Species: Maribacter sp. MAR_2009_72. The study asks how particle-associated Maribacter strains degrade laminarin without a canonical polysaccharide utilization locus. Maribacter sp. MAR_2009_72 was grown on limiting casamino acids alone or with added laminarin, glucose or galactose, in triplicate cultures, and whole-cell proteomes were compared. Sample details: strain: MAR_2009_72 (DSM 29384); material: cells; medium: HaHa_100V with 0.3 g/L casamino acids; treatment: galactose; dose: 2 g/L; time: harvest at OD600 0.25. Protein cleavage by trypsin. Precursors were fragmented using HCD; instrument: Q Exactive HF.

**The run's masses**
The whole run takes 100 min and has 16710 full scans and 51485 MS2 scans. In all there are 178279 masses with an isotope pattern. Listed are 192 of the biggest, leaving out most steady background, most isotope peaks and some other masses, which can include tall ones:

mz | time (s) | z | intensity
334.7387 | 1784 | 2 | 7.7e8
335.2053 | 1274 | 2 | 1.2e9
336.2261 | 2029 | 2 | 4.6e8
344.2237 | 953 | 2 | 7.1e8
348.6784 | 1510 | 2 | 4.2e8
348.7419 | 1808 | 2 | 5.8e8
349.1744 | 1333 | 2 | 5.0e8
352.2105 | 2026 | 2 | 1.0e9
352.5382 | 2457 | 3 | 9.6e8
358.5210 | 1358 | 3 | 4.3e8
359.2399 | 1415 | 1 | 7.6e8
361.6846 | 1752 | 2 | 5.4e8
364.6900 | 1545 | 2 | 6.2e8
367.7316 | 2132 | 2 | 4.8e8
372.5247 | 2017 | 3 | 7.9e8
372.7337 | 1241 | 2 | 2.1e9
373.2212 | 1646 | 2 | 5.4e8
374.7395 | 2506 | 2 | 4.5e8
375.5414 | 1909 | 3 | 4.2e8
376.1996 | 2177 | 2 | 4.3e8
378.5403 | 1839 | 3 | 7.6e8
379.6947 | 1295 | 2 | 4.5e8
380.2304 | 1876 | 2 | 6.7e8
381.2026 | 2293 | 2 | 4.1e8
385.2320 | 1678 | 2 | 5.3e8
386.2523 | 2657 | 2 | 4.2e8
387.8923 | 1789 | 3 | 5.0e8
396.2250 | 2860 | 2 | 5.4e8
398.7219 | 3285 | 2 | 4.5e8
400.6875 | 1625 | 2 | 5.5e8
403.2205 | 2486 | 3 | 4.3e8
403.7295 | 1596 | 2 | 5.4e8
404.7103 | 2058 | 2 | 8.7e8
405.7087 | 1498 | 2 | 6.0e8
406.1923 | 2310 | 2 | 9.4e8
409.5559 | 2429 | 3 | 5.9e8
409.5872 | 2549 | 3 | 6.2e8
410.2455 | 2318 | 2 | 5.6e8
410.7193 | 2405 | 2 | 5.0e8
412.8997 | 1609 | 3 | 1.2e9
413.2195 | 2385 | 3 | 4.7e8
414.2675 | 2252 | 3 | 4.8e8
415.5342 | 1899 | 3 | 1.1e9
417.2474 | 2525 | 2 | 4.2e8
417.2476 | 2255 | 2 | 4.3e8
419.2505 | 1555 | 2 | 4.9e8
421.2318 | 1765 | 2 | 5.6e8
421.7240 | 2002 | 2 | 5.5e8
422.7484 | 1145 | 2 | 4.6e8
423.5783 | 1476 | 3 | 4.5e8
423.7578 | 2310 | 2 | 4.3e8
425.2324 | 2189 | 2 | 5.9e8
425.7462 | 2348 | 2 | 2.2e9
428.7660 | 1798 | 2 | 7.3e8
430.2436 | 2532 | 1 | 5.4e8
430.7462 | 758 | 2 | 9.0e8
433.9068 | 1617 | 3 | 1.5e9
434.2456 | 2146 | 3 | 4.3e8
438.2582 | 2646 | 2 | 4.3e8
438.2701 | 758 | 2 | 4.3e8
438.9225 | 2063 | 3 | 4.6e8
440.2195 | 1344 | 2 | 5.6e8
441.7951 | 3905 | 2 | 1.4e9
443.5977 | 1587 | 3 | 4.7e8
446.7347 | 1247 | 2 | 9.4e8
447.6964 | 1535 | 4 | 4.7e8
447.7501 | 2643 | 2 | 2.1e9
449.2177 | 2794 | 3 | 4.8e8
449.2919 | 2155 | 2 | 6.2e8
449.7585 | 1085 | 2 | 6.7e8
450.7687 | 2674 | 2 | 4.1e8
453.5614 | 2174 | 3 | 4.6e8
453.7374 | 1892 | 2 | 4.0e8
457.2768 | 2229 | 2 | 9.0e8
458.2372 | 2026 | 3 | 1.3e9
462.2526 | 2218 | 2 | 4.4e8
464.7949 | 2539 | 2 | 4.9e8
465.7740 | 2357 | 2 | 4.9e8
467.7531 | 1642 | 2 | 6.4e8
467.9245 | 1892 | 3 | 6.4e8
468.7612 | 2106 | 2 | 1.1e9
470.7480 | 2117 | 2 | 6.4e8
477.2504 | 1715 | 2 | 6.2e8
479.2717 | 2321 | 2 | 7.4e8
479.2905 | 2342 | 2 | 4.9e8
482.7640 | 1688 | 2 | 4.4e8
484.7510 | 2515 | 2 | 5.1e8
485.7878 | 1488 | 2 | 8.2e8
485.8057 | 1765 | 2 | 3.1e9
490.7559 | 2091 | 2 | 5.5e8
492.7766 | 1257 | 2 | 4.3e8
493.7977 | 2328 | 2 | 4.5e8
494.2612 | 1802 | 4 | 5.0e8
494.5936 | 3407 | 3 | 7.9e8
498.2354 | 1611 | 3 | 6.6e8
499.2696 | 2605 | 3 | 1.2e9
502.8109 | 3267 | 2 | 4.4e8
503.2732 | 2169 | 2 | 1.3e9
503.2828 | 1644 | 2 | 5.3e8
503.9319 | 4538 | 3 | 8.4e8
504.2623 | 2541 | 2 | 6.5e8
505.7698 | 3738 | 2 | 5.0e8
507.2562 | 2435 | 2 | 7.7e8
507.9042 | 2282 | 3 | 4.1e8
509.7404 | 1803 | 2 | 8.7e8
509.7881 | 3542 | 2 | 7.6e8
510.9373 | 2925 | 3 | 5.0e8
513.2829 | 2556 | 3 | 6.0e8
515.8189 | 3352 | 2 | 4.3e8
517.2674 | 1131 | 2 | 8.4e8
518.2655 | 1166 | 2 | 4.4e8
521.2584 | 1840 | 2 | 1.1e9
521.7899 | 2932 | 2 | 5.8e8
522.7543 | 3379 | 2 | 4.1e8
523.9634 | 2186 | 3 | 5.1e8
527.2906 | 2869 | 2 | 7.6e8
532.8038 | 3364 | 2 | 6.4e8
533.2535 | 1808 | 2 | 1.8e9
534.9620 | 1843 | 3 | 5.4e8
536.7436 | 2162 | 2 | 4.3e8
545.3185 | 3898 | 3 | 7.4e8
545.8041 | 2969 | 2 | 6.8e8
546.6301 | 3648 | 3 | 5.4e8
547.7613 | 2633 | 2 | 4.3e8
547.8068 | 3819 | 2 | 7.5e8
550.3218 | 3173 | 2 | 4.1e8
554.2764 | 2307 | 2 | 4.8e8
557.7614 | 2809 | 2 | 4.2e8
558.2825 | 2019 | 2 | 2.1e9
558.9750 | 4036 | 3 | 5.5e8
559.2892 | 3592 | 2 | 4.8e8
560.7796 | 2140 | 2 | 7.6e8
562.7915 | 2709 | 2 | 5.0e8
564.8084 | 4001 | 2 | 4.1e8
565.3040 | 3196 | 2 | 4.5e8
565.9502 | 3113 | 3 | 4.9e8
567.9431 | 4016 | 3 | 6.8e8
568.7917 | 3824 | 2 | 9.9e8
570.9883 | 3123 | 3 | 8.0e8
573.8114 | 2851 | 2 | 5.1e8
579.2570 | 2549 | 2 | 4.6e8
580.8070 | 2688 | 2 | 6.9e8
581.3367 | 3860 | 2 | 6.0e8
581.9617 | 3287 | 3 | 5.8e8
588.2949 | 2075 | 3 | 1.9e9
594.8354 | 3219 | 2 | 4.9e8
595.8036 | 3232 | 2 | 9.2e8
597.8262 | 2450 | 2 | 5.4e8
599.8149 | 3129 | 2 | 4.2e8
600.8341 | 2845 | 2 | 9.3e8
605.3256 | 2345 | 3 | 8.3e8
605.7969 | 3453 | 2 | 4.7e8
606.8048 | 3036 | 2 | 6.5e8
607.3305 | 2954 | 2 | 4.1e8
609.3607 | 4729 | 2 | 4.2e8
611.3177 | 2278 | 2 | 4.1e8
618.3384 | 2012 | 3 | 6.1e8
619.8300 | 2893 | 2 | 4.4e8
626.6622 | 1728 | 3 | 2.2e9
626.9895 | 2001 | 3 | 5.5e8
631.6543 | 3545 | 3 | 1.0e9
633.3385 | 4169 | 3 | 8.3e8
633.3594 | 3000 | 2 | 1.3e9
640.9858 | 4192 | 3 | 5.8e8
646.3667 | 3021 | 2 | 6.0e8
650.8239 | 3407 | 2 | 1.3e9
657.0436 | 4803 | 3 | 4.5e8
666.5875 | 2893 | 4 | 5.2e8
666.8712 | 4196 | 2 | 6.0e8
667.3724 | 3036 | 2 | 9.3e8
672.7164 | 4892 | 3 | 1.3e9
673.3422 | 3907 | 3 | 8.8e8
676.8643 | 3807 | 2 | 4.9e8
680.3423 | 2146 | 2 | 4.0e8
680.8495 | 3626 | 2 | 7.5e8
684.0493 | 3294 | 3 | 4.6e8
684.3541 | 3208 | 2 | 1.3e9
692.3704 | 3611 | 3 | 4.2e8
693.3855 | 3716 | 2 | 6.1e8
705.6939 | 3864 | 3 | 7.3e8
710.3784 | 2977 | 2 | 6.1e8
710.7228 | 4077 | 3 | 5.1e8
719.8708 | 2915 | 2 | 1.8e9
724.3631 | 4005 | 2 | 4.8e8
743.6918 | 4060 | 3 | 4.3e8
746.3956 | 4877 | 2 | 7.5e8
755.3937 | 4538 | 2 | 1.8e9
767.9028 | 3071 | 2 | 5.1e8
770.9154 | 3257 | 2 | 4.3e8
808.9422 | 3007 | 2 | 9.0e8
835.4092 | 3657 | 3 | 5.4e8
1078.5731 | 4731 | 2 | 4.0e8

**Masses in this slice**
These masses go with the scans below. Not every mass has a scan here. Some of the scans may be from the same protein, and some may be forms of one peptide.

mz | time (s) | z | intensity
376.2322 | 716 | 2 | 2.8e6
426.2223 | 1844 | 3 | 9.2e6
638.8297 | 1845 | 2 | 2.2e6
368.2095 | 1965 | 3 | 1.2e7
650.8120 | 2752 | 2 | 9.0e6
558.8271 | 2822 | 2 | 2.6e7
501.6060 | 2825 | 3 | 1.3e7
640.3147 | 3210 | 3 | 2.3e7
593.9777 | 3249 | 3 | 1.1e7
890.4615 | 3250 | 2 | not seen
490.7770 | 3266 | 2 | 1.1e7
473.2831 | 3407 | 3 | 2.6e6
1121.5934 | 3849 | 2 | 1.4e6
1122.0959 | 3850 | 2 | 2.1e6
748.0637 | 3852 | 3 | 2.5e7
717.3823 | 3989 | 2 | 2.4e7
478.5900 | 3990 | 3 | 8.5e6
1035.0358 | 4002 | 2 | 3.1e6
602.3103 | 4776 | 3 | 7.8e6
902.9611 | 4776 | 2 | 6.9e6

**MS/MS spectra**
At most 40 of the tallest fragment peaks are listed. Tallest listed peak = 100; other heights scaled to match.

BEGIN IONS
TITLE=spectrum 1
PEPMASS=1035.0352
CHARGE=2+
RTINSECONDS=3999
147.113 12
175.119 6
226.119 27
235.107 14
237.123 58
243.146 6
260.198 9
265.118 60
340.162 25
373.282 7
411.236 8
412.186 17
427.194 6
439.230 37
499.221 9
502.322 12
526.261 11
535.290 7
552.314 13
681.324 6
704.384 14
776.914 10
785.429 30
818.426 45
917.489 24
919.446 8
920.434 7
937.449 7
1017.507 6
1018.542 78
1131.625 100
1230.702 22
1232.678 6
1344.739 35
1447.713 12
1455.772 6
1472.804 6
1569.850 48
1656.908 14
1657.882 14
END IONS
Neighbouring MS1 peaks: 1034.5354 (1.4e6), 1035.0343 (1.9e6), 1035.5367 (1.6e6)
Top candidate: TYFSPQNVITVNSDELLK picked at isotope +1 0.90
From: Outer membrane receptor proteins, mostly Fe transport (SAMN05192540_0636, A0A1H4JYL7, Maribacter dokdonensis)
What each peak is:
y10: 1131.63
y9: 1018.54
b2: 265.12
a2: 237.12
y14: 1569.85
y7: 818.43
int PQNV: 439.23
y12: 1344.74
y14^2+: 785.43
int PQ: 226.12
int PQN: 340.16
y8: 917.49
y11: 1230.70
b3: 412.19
int FS: 235.11
y6: 704.38
int PQNVI: 552.31
y4: 502.32
y1: 147.11
y14-NH3^2+: 776.91
b4: 499.22
y2: 260.20
y3: 373.28
b8: 937.45
int SPQN: 427.19
y13: 1472.80
y13-NH3: 1455.77

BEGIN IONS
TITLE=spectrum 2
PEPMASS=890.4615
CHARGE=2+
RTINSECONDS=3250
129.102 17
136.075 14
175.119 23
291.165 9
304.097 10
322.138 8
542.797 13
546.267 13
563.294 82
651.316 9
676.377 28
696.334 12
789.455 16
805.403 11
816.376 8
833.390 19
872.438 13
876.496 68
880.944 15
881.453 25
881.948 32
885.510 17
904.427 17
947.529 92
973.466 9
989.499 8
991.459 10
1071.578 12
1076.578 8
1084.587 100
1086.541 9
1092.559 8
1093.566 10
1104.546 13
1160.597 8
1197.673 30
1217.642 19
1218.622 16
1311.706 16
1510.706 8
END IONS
Top candidate: YGTFNLHASLLPQYR 0.99
From: Methionyl-tRNA formyltransferase (fmt, A0ABY0UEY8, Maribacter dokdonensis)
What each peak is:
y9: 1084.59
y8: 947.53
y4: 563.29
y7: 876.50
prec-NH3^2+: 881.95
y10: 1197.67
y5: 676.38
prec-H2O^2+: 881.45
y1: 175.12
b11: 1217.64
b7: 833.39
b8: 904.43
y6: 789.46
y11: 1311.71
Y immonium: 136.08
b10: 1104.55
y4-NH3: 546.27
y9^2+: 542.80
b6: 696.33
a7: 805.40
b9: 991.46
b10-H2O: 1086.54
b7-NH3: 816.38
b3: 322.14

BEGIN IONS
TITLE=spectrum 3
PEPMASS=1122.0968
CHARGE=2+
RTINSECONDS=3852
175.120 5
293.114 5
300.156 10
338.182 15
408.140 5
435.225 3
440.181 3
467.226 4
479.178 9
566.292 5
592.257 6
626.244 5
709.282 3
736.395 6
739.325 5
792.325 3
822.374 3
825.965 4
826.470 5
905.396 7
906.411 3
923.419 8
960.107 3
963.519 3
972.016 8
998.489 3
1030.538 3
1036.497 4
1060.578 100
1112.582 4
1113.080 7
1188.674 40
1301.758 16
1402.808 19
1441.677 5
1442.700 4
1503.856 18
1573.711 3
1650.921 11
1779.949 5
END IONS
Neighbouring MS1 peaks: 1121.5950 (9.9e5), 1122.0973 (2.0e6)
Top candidate: IADYEFTTLKPNLGIVEYR picked at isotope +1 0.99
From: GTPase Obg (obg, A0A223V2B8, Maribacter cobaltidurans)
What each peak is:
y9: 1060.58
y10: 1188.67
y12: 1402.81
y13: 1503.86
y11: 1301.76
y2: 338.18
y14: 1650.92
b3: 300.16
int ADYE: 479.18
b8-H2O: 923.42
y16^2+: 972.02
prec-NH3^2+: 1113.08
y6: 736.40
b5: 592.26
int DYE: 408.14
y14^2+ iso1: 826.47
y4: 566.29
int YE: 293.11
y1: 175.12
y15: 1779.95
b6: 739.33
b9-H2O: 1036.50
prec-H2O^2+: 1112.58
y14^2+: 825.97
y3: 467.23
y8: 963.52
b7-H2O: 822.37
int YEF: 440.18

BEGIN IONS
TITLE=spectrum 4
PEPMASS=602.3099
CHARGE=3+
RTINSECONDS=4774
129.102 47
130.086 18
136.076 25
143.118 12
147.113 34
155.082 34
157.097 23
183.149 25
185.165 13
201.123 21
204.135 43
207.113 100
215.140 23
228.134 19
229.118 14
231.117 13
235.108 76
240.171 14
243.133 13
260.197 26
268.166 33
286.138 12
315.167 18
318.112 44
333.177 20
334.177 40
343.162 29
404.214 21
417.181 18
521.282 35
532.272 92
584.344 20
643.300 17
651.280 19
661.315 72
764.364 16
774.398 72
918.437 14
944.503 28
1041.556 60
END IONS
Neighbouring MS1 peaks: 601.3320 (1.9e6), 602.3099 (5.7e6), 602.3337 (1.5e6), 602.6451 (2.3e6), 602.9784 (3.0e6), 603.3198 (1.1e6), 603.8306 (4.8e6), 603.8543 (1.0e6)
Top candidate: SFVMADIPGIIEGAAEGK 0.99
From: GTPase Obg (obg, A0A223V2B8, Maribacter cobaltidurans)
What each peak is:
a2: 207.11
y6: 532.27
b2: 235.11
y7: 661.32
y8: 774.40
y11: 1041.56
y1-H2O: 129.10
int MAD: 318.11
y2: 204.14
b3: 334.18
y11^2+: 521.28
y1: 147.11
int PG: 155.08
int IPG: 268.17
y10: 944.50
int IE-CO: 215.14
y4: 404.21
int DI-CO: 201.12
y3: 333.18
b6: 651.28
y1-NH3: 130.09
int VMAD: 417.18
y3-H2O: 315.17
y7-H2O: 643.30
b7: 764.36
b9: 918.44
int DI: 229.12
int IE: 243.13
int VM: 231.12

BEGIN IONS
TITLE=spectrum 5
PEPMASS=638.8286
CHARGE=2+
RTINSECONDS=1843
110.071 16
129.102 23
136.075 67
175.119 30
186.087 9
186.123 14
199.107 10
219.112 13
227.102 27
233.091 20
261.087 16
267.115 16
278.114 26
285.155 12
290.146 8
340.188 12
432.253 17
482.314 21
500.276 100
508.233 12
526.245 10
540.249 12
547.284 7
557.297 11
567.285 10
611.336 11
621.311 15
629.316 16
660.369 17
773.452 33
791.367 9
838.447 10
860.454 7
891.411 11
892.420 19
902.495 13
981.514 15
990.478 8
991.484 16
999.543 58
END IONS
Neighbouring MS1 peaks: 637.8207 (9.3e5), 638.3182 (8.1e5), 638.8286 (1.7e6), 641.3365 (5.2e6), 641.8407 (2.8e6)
Top candidate: YNPELLDKER 0.99
From: GTPase Obg (obg, A0A223V2B8, Maribacter cobaltidurans)
What each peak is:
y8^2+: 500.28
Y immonium: 136.08
y8: 999.54
y6: 773.45
y1: 175.12
int PE: 227.10
b2: 278.11
y3: 432.25
y5: 660.37
b2-NH3: 261.09
y7: 902.50
int PEL: 340.19
y9^2+: 557.30
int PE-CO: 199.11
y4: 547.28

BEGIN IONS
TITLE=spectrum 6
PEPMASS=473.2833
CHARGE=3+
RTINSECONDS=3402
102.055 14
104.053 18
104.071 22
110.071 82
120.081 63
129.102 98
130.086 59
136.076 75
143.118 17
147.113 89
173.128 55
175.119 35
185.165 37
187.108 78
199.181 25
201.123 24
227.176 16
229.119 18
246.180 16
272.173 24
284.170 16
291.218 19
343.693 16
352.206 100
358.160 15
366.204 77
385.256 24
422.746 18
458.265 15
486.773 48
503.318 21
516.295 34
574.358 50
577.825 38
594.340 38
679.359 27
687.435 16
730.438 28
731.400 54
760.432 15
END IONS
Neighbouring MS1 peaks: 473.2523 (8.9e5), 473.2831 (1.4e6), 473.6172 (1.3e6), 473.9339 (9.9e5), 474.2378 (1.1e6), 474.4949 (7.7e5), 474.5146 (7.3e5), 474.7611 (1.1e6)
Top candidate: QKTIPYLSNLLK 0.25; none of these 0.75
From: NAD(P)-dependent alcohol dehydrogenase (V1I91_07740, A0ABU7ISZ6, Maribacter cobaltidurans), if the peptide is right
What each peak is:
y1-H2O: 129.10
y1: 147.11
b6^2+: 366.20
Y immonium: 136.08
b2-H2O^2+: 120.08
y1-NH3: 130.09
b6: 731.40
y5: 574.36
b7^2+: 422.75
y6: 687.44

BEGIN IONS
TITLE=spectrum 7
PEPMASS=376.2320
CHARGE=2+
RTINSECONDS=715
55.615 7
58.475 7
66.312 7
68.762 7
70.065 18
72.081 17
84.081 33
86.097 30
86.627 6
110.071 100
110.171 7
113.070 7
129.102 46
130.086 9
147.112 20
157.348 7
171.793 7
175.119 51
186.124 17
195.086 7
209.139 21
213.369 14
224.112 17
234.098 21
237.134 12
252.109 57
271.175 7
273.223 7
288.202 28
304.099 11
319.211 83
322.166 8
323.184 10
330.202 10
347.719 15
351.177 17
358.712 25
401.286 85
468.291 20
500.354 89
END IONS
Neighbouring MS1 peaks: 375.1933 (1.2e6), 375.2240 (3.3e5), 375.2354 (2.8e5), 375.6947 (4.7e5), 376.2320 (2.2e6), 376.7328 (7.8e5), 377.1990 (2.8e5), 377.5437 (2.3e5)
Top candidate: GGHVIIR 0.95
From: GTPase Obg (obg, A0A223V2B8, Maribacter cobaltidurans)
What each peak is:
H immonium: 110.07
y4: 500.35
y3: 401.29
y5^2+: 319.21
b3: 252.11
y1: 175.12
L/I immonium: 86.10
y2: 288.20
int HV-CO: 209.14
b3-H2O: 234.10
b4: 351.18
V immonium: 72.08
a3: 224.11
y6^2+: 347.72
int HV: 237.13
a4: 323.18
y2-NH3: 271.18
int GH: 195.09

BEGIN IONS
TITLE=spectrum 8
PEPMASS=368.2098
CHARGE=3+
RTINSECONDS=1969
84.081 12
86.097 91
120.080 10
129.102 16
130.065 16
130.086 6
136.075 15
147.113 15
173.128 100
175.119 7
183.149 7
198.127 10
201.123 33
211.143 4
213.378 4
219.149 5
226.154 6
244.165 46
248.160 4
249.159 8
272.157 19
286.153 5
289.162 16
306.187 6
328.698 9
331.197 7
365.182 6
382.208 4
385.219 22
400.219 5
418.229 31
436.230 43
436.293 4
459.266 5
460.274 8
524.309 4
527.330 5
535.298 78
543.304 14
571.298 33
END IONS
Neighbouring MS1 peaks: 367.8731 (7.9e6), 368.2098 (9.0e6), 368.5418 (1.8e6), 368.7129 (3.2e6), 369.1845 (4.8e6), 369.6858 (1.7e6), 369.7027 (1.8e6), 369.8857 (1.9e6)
Top candidate: LRDWISSPK picked at isotope +1 0.99
From: GTP pyrophosphokinase (SAMN05192545_2050, A0ABY0UJG6, Maribacter dokdonensis)
What each peak is:
L/I immonium: 86.10
y2: 244.17
b4: 571.30
y4: 418.23
b3: 385.22
y1-H2O: 129.10
y1: 147.11
a4: 543.30
K-NH3 immonium: 84.08
y3: 331.20
y1-NH3: 130.09
y2-H2O: 226.15
y4-H2O: 400.22
b4^2+: 286.15

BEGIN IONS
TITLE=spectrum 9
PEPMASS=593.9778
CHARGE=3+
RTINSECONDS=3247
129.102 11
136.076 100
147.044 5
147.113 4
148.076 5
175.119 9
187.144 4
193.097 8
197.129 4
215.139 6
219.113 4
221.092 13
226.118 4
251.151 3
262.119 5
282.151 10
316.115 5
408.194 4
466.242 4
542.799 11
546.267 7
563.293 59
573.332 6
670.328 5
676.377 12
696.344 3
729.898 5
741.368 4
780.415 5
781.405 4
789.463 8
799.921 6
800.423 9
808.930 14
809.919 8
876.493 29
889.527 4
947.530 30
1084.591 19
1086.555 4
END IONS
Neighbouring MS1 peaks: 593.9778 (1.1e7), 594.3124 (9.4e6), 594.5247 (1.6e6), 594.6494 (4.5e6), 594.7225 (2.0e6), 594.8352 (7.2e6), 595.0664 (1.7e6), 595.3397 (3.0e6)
The same neutral mass as scan 2, at another charge and at about the same time. Shared peaks include scan 2's y1, y4, y5, y6, y7, y8, y9 and y9^2+.
Top candidate: YGTFNLHASLLPQYR 0.99
From: Methionyl-tRNA formyltransferase (fmt, A0ABY0UEY8, Maribacter dokdonensis)
What each peak is:
Y immonium: 136.08
y4: 563.29
y8: 947.53
y7: 876.49
y9: 1084.59
y14^2+: 808.93
b2: 221.09
y5: 676.38
y9^2+: 542.80
y4^2+: 282.15
y14-NH3^2+: 800.42
y1: 175.12
y6: 789.46
a2: 193.10
y4-NH3: 546.27
y14-H2O^2+: 799.92
y13^2+: 780.42
int FN: 262.12
y12^2+: 729.90
int PQ: 226.12
y3: 466.24
b7-H2O^2+: 408.19
int LH: 251.15

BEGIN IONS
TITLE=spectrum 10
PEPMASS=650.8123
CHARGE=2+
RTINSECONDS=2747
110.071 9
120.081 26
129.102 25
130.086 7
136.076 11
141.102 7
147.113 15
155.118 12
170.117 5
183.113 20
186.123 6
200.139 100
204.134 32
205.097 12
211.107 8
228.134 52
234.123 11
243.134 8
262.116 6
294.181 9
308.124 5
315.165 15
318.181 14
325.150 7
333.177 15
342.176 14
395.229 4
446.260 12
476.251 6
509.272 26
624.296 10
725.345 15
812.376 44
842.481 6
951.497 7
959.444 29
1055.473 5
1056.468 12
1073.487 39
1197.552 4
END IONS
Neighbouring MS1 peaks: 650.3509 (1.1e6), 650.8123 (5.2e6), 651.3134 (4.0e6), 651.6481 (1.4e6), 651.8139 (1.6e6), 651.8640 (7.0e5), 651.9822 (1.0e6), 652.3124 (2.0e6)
Top candidate: NLNFSTDGGTFK 0.99
From: GTP pyrophosphokinase (SAMN05192545_2050, A0ABY0UJG6, Maribacter dokdonensis)
What each peak is:
a2: 200.14
b2: 228.13
y8: 812.38
y10: 1073.49
y9: 959.44
F immonium: 120.08
y5: 509.27
y1-H2O: 129.10
y1: 147.11
y7: 725.35
b3: 342.18
y10-NH3: 1056.47
int NF-CO: 234.12
y6: 624.30
y2: 294.18
b2-NH3: 211.11
b3-NH3: 325.15
y1-NH3: 130.09
int NF: 262.12
y10-H2O: 1055.47
y3: 395.23

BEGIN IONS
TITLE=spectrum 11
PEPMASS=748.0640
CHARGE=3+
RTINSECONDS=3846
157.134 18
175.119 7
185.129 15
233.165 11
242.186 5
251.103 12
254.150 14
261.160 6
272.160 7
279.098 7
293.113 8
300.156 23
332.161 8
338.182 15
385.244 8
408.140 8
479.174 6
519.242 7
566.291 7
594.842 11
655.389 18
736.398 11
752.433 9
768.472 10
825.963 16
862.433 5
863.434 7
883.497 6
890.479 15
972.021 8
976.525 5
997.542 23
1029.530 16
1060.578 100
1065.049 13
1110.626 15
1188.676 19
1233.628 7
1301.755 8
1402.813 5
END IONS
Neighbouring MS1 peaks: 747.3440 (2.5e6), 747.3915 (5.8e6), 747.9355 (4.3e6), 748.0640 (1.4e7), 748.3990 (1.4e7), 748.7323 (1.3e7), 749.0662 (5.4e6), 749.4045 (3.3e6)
Top candidate: IADYEFTTLKPNLGIVEYR 0.99
From: GTPase Obg (obg, A0A223V2B8, Maribacter cobaltidurans)
What each peak is:
y9: 1060.58
b3: 300.16
y10: 1188.68
a2: 157.13
y17^2+: 1029.53
y14^2+: 825.96
y15^2+: 890.48
b2: 185.13
y2: 338.18
y18^2+: 1065.05
int DY-CO: 251.10
y6: 736.40
y10^2+: 594.84
y13^2+: 752.43
y16^2+: 972.02
int YE: 293.11
y11: 1301.76
int DYE: 408.14
y1: 175.12
y4: 566.29
a3: 272.16
int DY: 279.10
int ADYE: 479.17
int LK: 242.19
y12: 1402.81

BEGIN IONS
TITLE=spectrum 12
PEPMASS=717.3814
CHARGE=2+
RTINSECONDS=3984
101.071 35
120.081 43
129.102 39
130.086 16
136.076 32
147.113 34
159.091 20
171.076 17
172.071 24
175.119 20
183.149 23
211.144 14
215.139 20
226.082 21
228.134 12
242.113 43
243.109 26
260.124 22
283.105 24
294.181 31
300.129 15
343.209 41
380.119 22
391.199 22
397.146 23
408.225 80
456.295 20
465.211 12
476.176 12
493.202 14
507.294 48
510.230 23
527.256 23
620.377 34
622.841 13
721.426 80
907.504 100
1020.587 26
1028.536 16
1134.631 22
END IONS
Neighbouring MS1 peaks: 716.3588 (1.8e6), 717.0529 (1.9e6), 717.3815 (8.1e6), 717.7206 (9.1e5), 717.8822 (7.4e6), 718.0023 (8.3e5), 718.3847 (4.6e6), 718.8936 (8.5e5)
Top candidate: GNQNLWTLVNFK 0.99
From: GTPase Obg (obg, A0A223V2B8, Maribacter cobaltidurans)
What each peak is:
y7: 907.50
y6: 721.43
y3: 408.23
y4: 507.29
F immonium: 120.08
y1-H2O: 129.10
Q immonium: 101.07
y5: 620.38
y1: 147.11
y2: 294.18
y8: 1020.59
int NQ: 243.11
b2: 172.07
b3-NH3: 283.11
b5-NH3: 510.23
b4-NH3: 397.15
b5: 527.26
y3-NH3: 391.20
y9: 1134.63
int TL: 215.14
W immonium: 159.09
y1-NH3: 130.09
b3: 300.13
y10-H2O^2+: 622.84
int NL: 228.13

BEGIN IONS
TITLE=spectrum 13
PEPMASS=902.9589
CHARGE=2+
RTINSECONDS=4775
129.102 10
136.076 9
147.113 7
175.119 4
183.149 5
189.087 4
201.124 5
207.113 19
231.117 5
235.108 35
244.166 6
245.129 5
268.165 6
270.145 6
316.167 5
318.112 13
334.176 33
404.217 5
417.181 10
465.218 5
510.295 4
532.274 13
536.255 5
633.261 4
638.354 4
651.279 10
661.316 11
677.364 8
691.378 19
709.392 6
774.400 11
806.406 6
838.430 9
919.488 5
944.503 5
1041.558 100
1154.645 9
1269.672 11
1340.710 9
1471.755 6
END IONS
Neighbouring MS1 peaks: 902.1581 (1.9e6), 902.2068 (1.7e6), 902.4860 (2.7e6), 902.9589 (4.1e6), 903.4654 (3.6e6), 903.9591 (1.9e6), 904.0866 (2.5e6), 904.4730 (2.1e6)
Same neutral mass as scan 4, in a different charge state and at about the same time. Shared peaks include scan 4's b6, y1, y4, y6, y7, y8, y10 and y11.
Top candidate: SFVMADIPGIIEGAAEGK 0.99
From: GTPase Obg (obg, A0A223V2B8, Maribacter cobaltidurans)
What each peak is:
y11: 1041.56
b2: 235.11
b3: 334.18
a2: 207.11
y6: 532.27
int MAD: 318.11
y7: 661.32
y13: 1269.67
y8: 774.40
int VMAD: 417.18
b6: 651.28
y1-H2O: 129.10
y12: 1154.65
y14: 1340.71
y1: 147.11
int IPG: 268.17
y15: 1471.76
int VM: 231.12
b5: 536.26
y10: 944.50
b4: 465.22
b3-H2O: 316.17
y4: 404.22
int PGIIE: 510.30

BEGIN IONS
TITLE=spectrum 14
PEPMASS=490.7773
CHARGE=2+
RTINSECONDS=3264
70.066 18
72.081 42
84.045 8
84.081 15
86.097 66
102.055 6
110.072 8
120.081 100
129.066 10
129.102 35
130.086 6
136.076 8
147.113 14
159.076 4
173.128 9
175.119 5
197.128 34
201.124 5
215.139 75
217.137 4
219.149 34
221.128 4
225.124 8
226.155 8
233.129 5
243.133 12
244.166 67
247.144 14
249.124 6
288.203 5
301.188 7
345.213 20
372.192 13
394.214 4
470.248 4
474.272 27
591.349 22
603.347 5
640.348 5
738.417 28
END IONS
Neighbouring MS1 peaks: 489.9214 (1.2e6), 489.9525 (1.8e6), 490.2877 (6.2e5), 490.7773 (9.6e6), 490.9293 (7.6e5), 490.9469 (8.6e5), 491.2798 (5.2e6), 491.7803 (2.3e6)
Top candidate: EIFVFTPK 0.99
From: GTP pyrophosphokinase (SAMN05192545_2050, A0ABY0UJG6, Maribacter dokdonensis)
What each peak is:
F immonium: 120.08
a2: 215.14
y2: 244.17
L/I immonium: 86.10
V immonium: 72.08
y1-H2O: 129.10
int FV-CO: 219.15
y6: 738.42
y4-H2O: 474.27
y5: 591.35
y3: 345.21
P immonium: 70.07
K-NH3 immonium: 84.08
int FV: 247.14
y1: 147.11
b3-H2O: 372.19
b2: 243.13
y2-H2O: 226.16
b2-H2O: 225.12
E-H2O immonium: 84.05
a1: 102.06
y1-NH3: 130.09
int FT: 249.12
int FVF: 394.21
int FT-CO: 221.13

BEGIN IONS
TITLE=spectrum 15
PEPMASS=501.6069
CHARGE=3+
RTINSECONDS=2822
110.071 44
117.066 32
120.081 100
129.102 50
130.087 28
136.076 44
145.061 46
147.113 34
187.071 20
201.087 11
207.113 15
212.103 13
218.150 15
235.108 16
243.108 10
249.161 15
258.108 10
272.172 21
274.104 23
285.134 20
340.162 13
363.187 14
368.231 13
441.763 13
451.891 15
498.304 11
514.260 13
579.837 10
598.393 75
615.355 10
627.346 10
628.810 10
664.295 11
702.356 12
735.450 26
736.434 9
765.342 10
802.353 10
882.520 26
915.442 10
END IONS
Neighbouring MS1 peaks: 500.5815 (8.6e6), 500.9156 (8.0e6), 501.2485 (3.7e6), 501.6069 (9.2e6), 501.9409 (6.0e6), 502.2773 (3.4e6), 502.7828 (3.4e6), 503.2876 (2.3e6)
Top candidate: SGEAYIFHPIAVAK 0.99
From: GTP pyrophosphokinase (SAMN05192545_2050, A0ABY0UJG6, Maribacter dokdonensis)
What each peak is:
F immonium: 120.08
y6: 598.39
y1-H2O: 129.10
b2: 145.06
H immonium: 110.07
Y immonium: 136.08
y1: 147.11
a2: 117.07
y1-NH3: 130.09
y8: 882.52
y7: 735.45
b3: 274.10
int GE: 187.07
int FH: 285.13
int AY: 235.11
int AY-CO: 207.11
y2: 218.15
y7^2+: 368.23
y8^2+: 441.76
int EA: 201.09
y9^2+: 498.30
y11^2+: 615.36
int GEA: 258.11
y10^2+: 579.84

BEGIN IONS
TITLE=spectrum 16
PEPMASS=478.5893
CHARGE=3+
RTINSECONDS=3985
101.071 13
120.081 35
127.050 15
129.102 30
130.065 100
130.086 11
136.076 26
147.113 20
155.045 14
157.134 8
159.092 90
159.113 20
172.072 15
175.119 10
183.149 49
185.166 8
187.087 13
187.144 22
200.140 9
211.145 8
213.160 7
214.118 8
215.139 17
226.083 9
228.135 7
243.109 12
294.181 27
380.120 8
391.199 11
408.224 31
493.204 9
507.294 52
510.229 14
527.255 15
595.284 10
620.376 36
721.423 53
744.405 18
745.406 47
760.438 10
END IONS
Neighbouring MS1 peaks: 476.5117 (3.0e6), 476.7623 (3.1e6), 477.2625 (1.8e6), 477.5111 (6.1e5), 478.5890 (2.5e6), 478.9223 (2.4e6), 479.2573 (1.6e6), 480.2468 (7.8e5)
Same neutral mass as scan 12, at another charge and at about the same time. Shared peaks include scan 12's b2, b5, y1, y2, y3, y4, y5 and y6.
Top candidate: GNQNLWTLVNFK 0.99
From: GTPase Obg (obg, A0A223V2B8, Maribacter cobaltidurans)
What each peak is:
W immonium: 159.09
y6: 721.42
y4: 507.29
y5: 620.38
F immonium: 120.08
y3: 408.22
y1-H2O: 129.10
y2: 294.18
int TL-CO: 187.14
y1: 147.11
int TL: 215.14
b5: 527.26
b2: 172.07
b5-NH3: 510.23
b2-NH3: 155.05
Q immonium: 101.07
int NQ: 243.11
y3-NH3: 391.20
y1-NH3: 130.09
int NL-CO: 200.14
int VN: 214.12
int LV-CO: 185.17
int NL: 228.14
int LV: 213.16

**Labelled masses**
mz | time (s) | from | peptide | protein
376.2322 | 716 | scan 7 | GGHVIIR | obg
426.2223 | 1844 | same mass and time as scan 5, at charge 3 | YNPELLDKER | obg
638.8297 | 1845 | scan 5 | YNPELLDKER | obg
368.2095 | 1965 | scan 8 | LRDWISSPK picked at isotope +1 | GTP pyrophosphokinase (A0ABY0UJG6)
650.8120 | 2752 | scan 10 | NLNFSTDGGTFK | GTP pyrophosphokinase (A0ABY0UJG6)
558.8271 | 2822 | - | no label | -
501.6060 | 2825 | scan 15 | SGEAYIFHPIAVAK | GTP pyrophosphokinase (A0ABY0UJG6)
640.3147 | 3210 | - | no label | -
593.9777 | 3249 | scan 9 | YGTFNLHASLLPQYR | fmt
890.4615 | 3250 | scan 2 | YGTFNLHASLLPQYR | fmt
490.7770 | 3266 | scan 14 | EIFVFTPK | GTP pyrophosphokinase (A0ABY0UJG6)
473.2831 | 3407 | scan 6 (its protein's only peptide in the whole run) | QKTIPYLSNLLK (only a guess) | NAD(P)-dependent alcohol dehydrogenase (A0ABU7ISZ6), if the peptide is right (rests on one peptide)
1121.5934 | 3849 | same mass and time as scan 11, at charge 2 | IADYEFTTLKPNLGIVEYR | obg
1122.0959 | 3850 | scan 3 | IADYEFTTLKPNLGIVEYR picked at isotope +1 | obg
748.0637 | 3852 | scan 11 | IADYEFTTLKPNLGIVEYR | obg
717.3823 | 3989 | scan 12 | GNQNLWTLVNFK | obg
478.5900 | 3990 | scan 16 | GNQNLWTLVNFK | obg
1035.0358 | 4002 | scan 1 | TYFSPQNVITVNSDELLK picked at isotope +1 | Outer membrane receptor proteins, mostly Fe transport (A0A1H4JYL7)
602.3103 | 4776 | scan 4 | SFVMADIPGIIEGAAEGK | obg
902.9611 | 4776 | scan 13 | SFVMADIPGIIEGAAEGK | obg

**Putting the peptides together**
- Scans 3, 4, 5, 7, 11, 12, 13 and 16: 5 peptides of GTPase Obg (obg, A0A223V2B8, Maribacter cobaltidurans). These scans cover residues 45-63, 189-207, 211-228 and 269-278 of its 333 residues.
- Scans 8, 10, 14 and 15: 4 peptides of GTP pyrophosphokinase (SAMN05192545_2050, A0ABY0UJG6, Maribacter dokdonensis). These scans cover residues 54-67, 310-318, 403-410 and 691-702 of its 734 residues.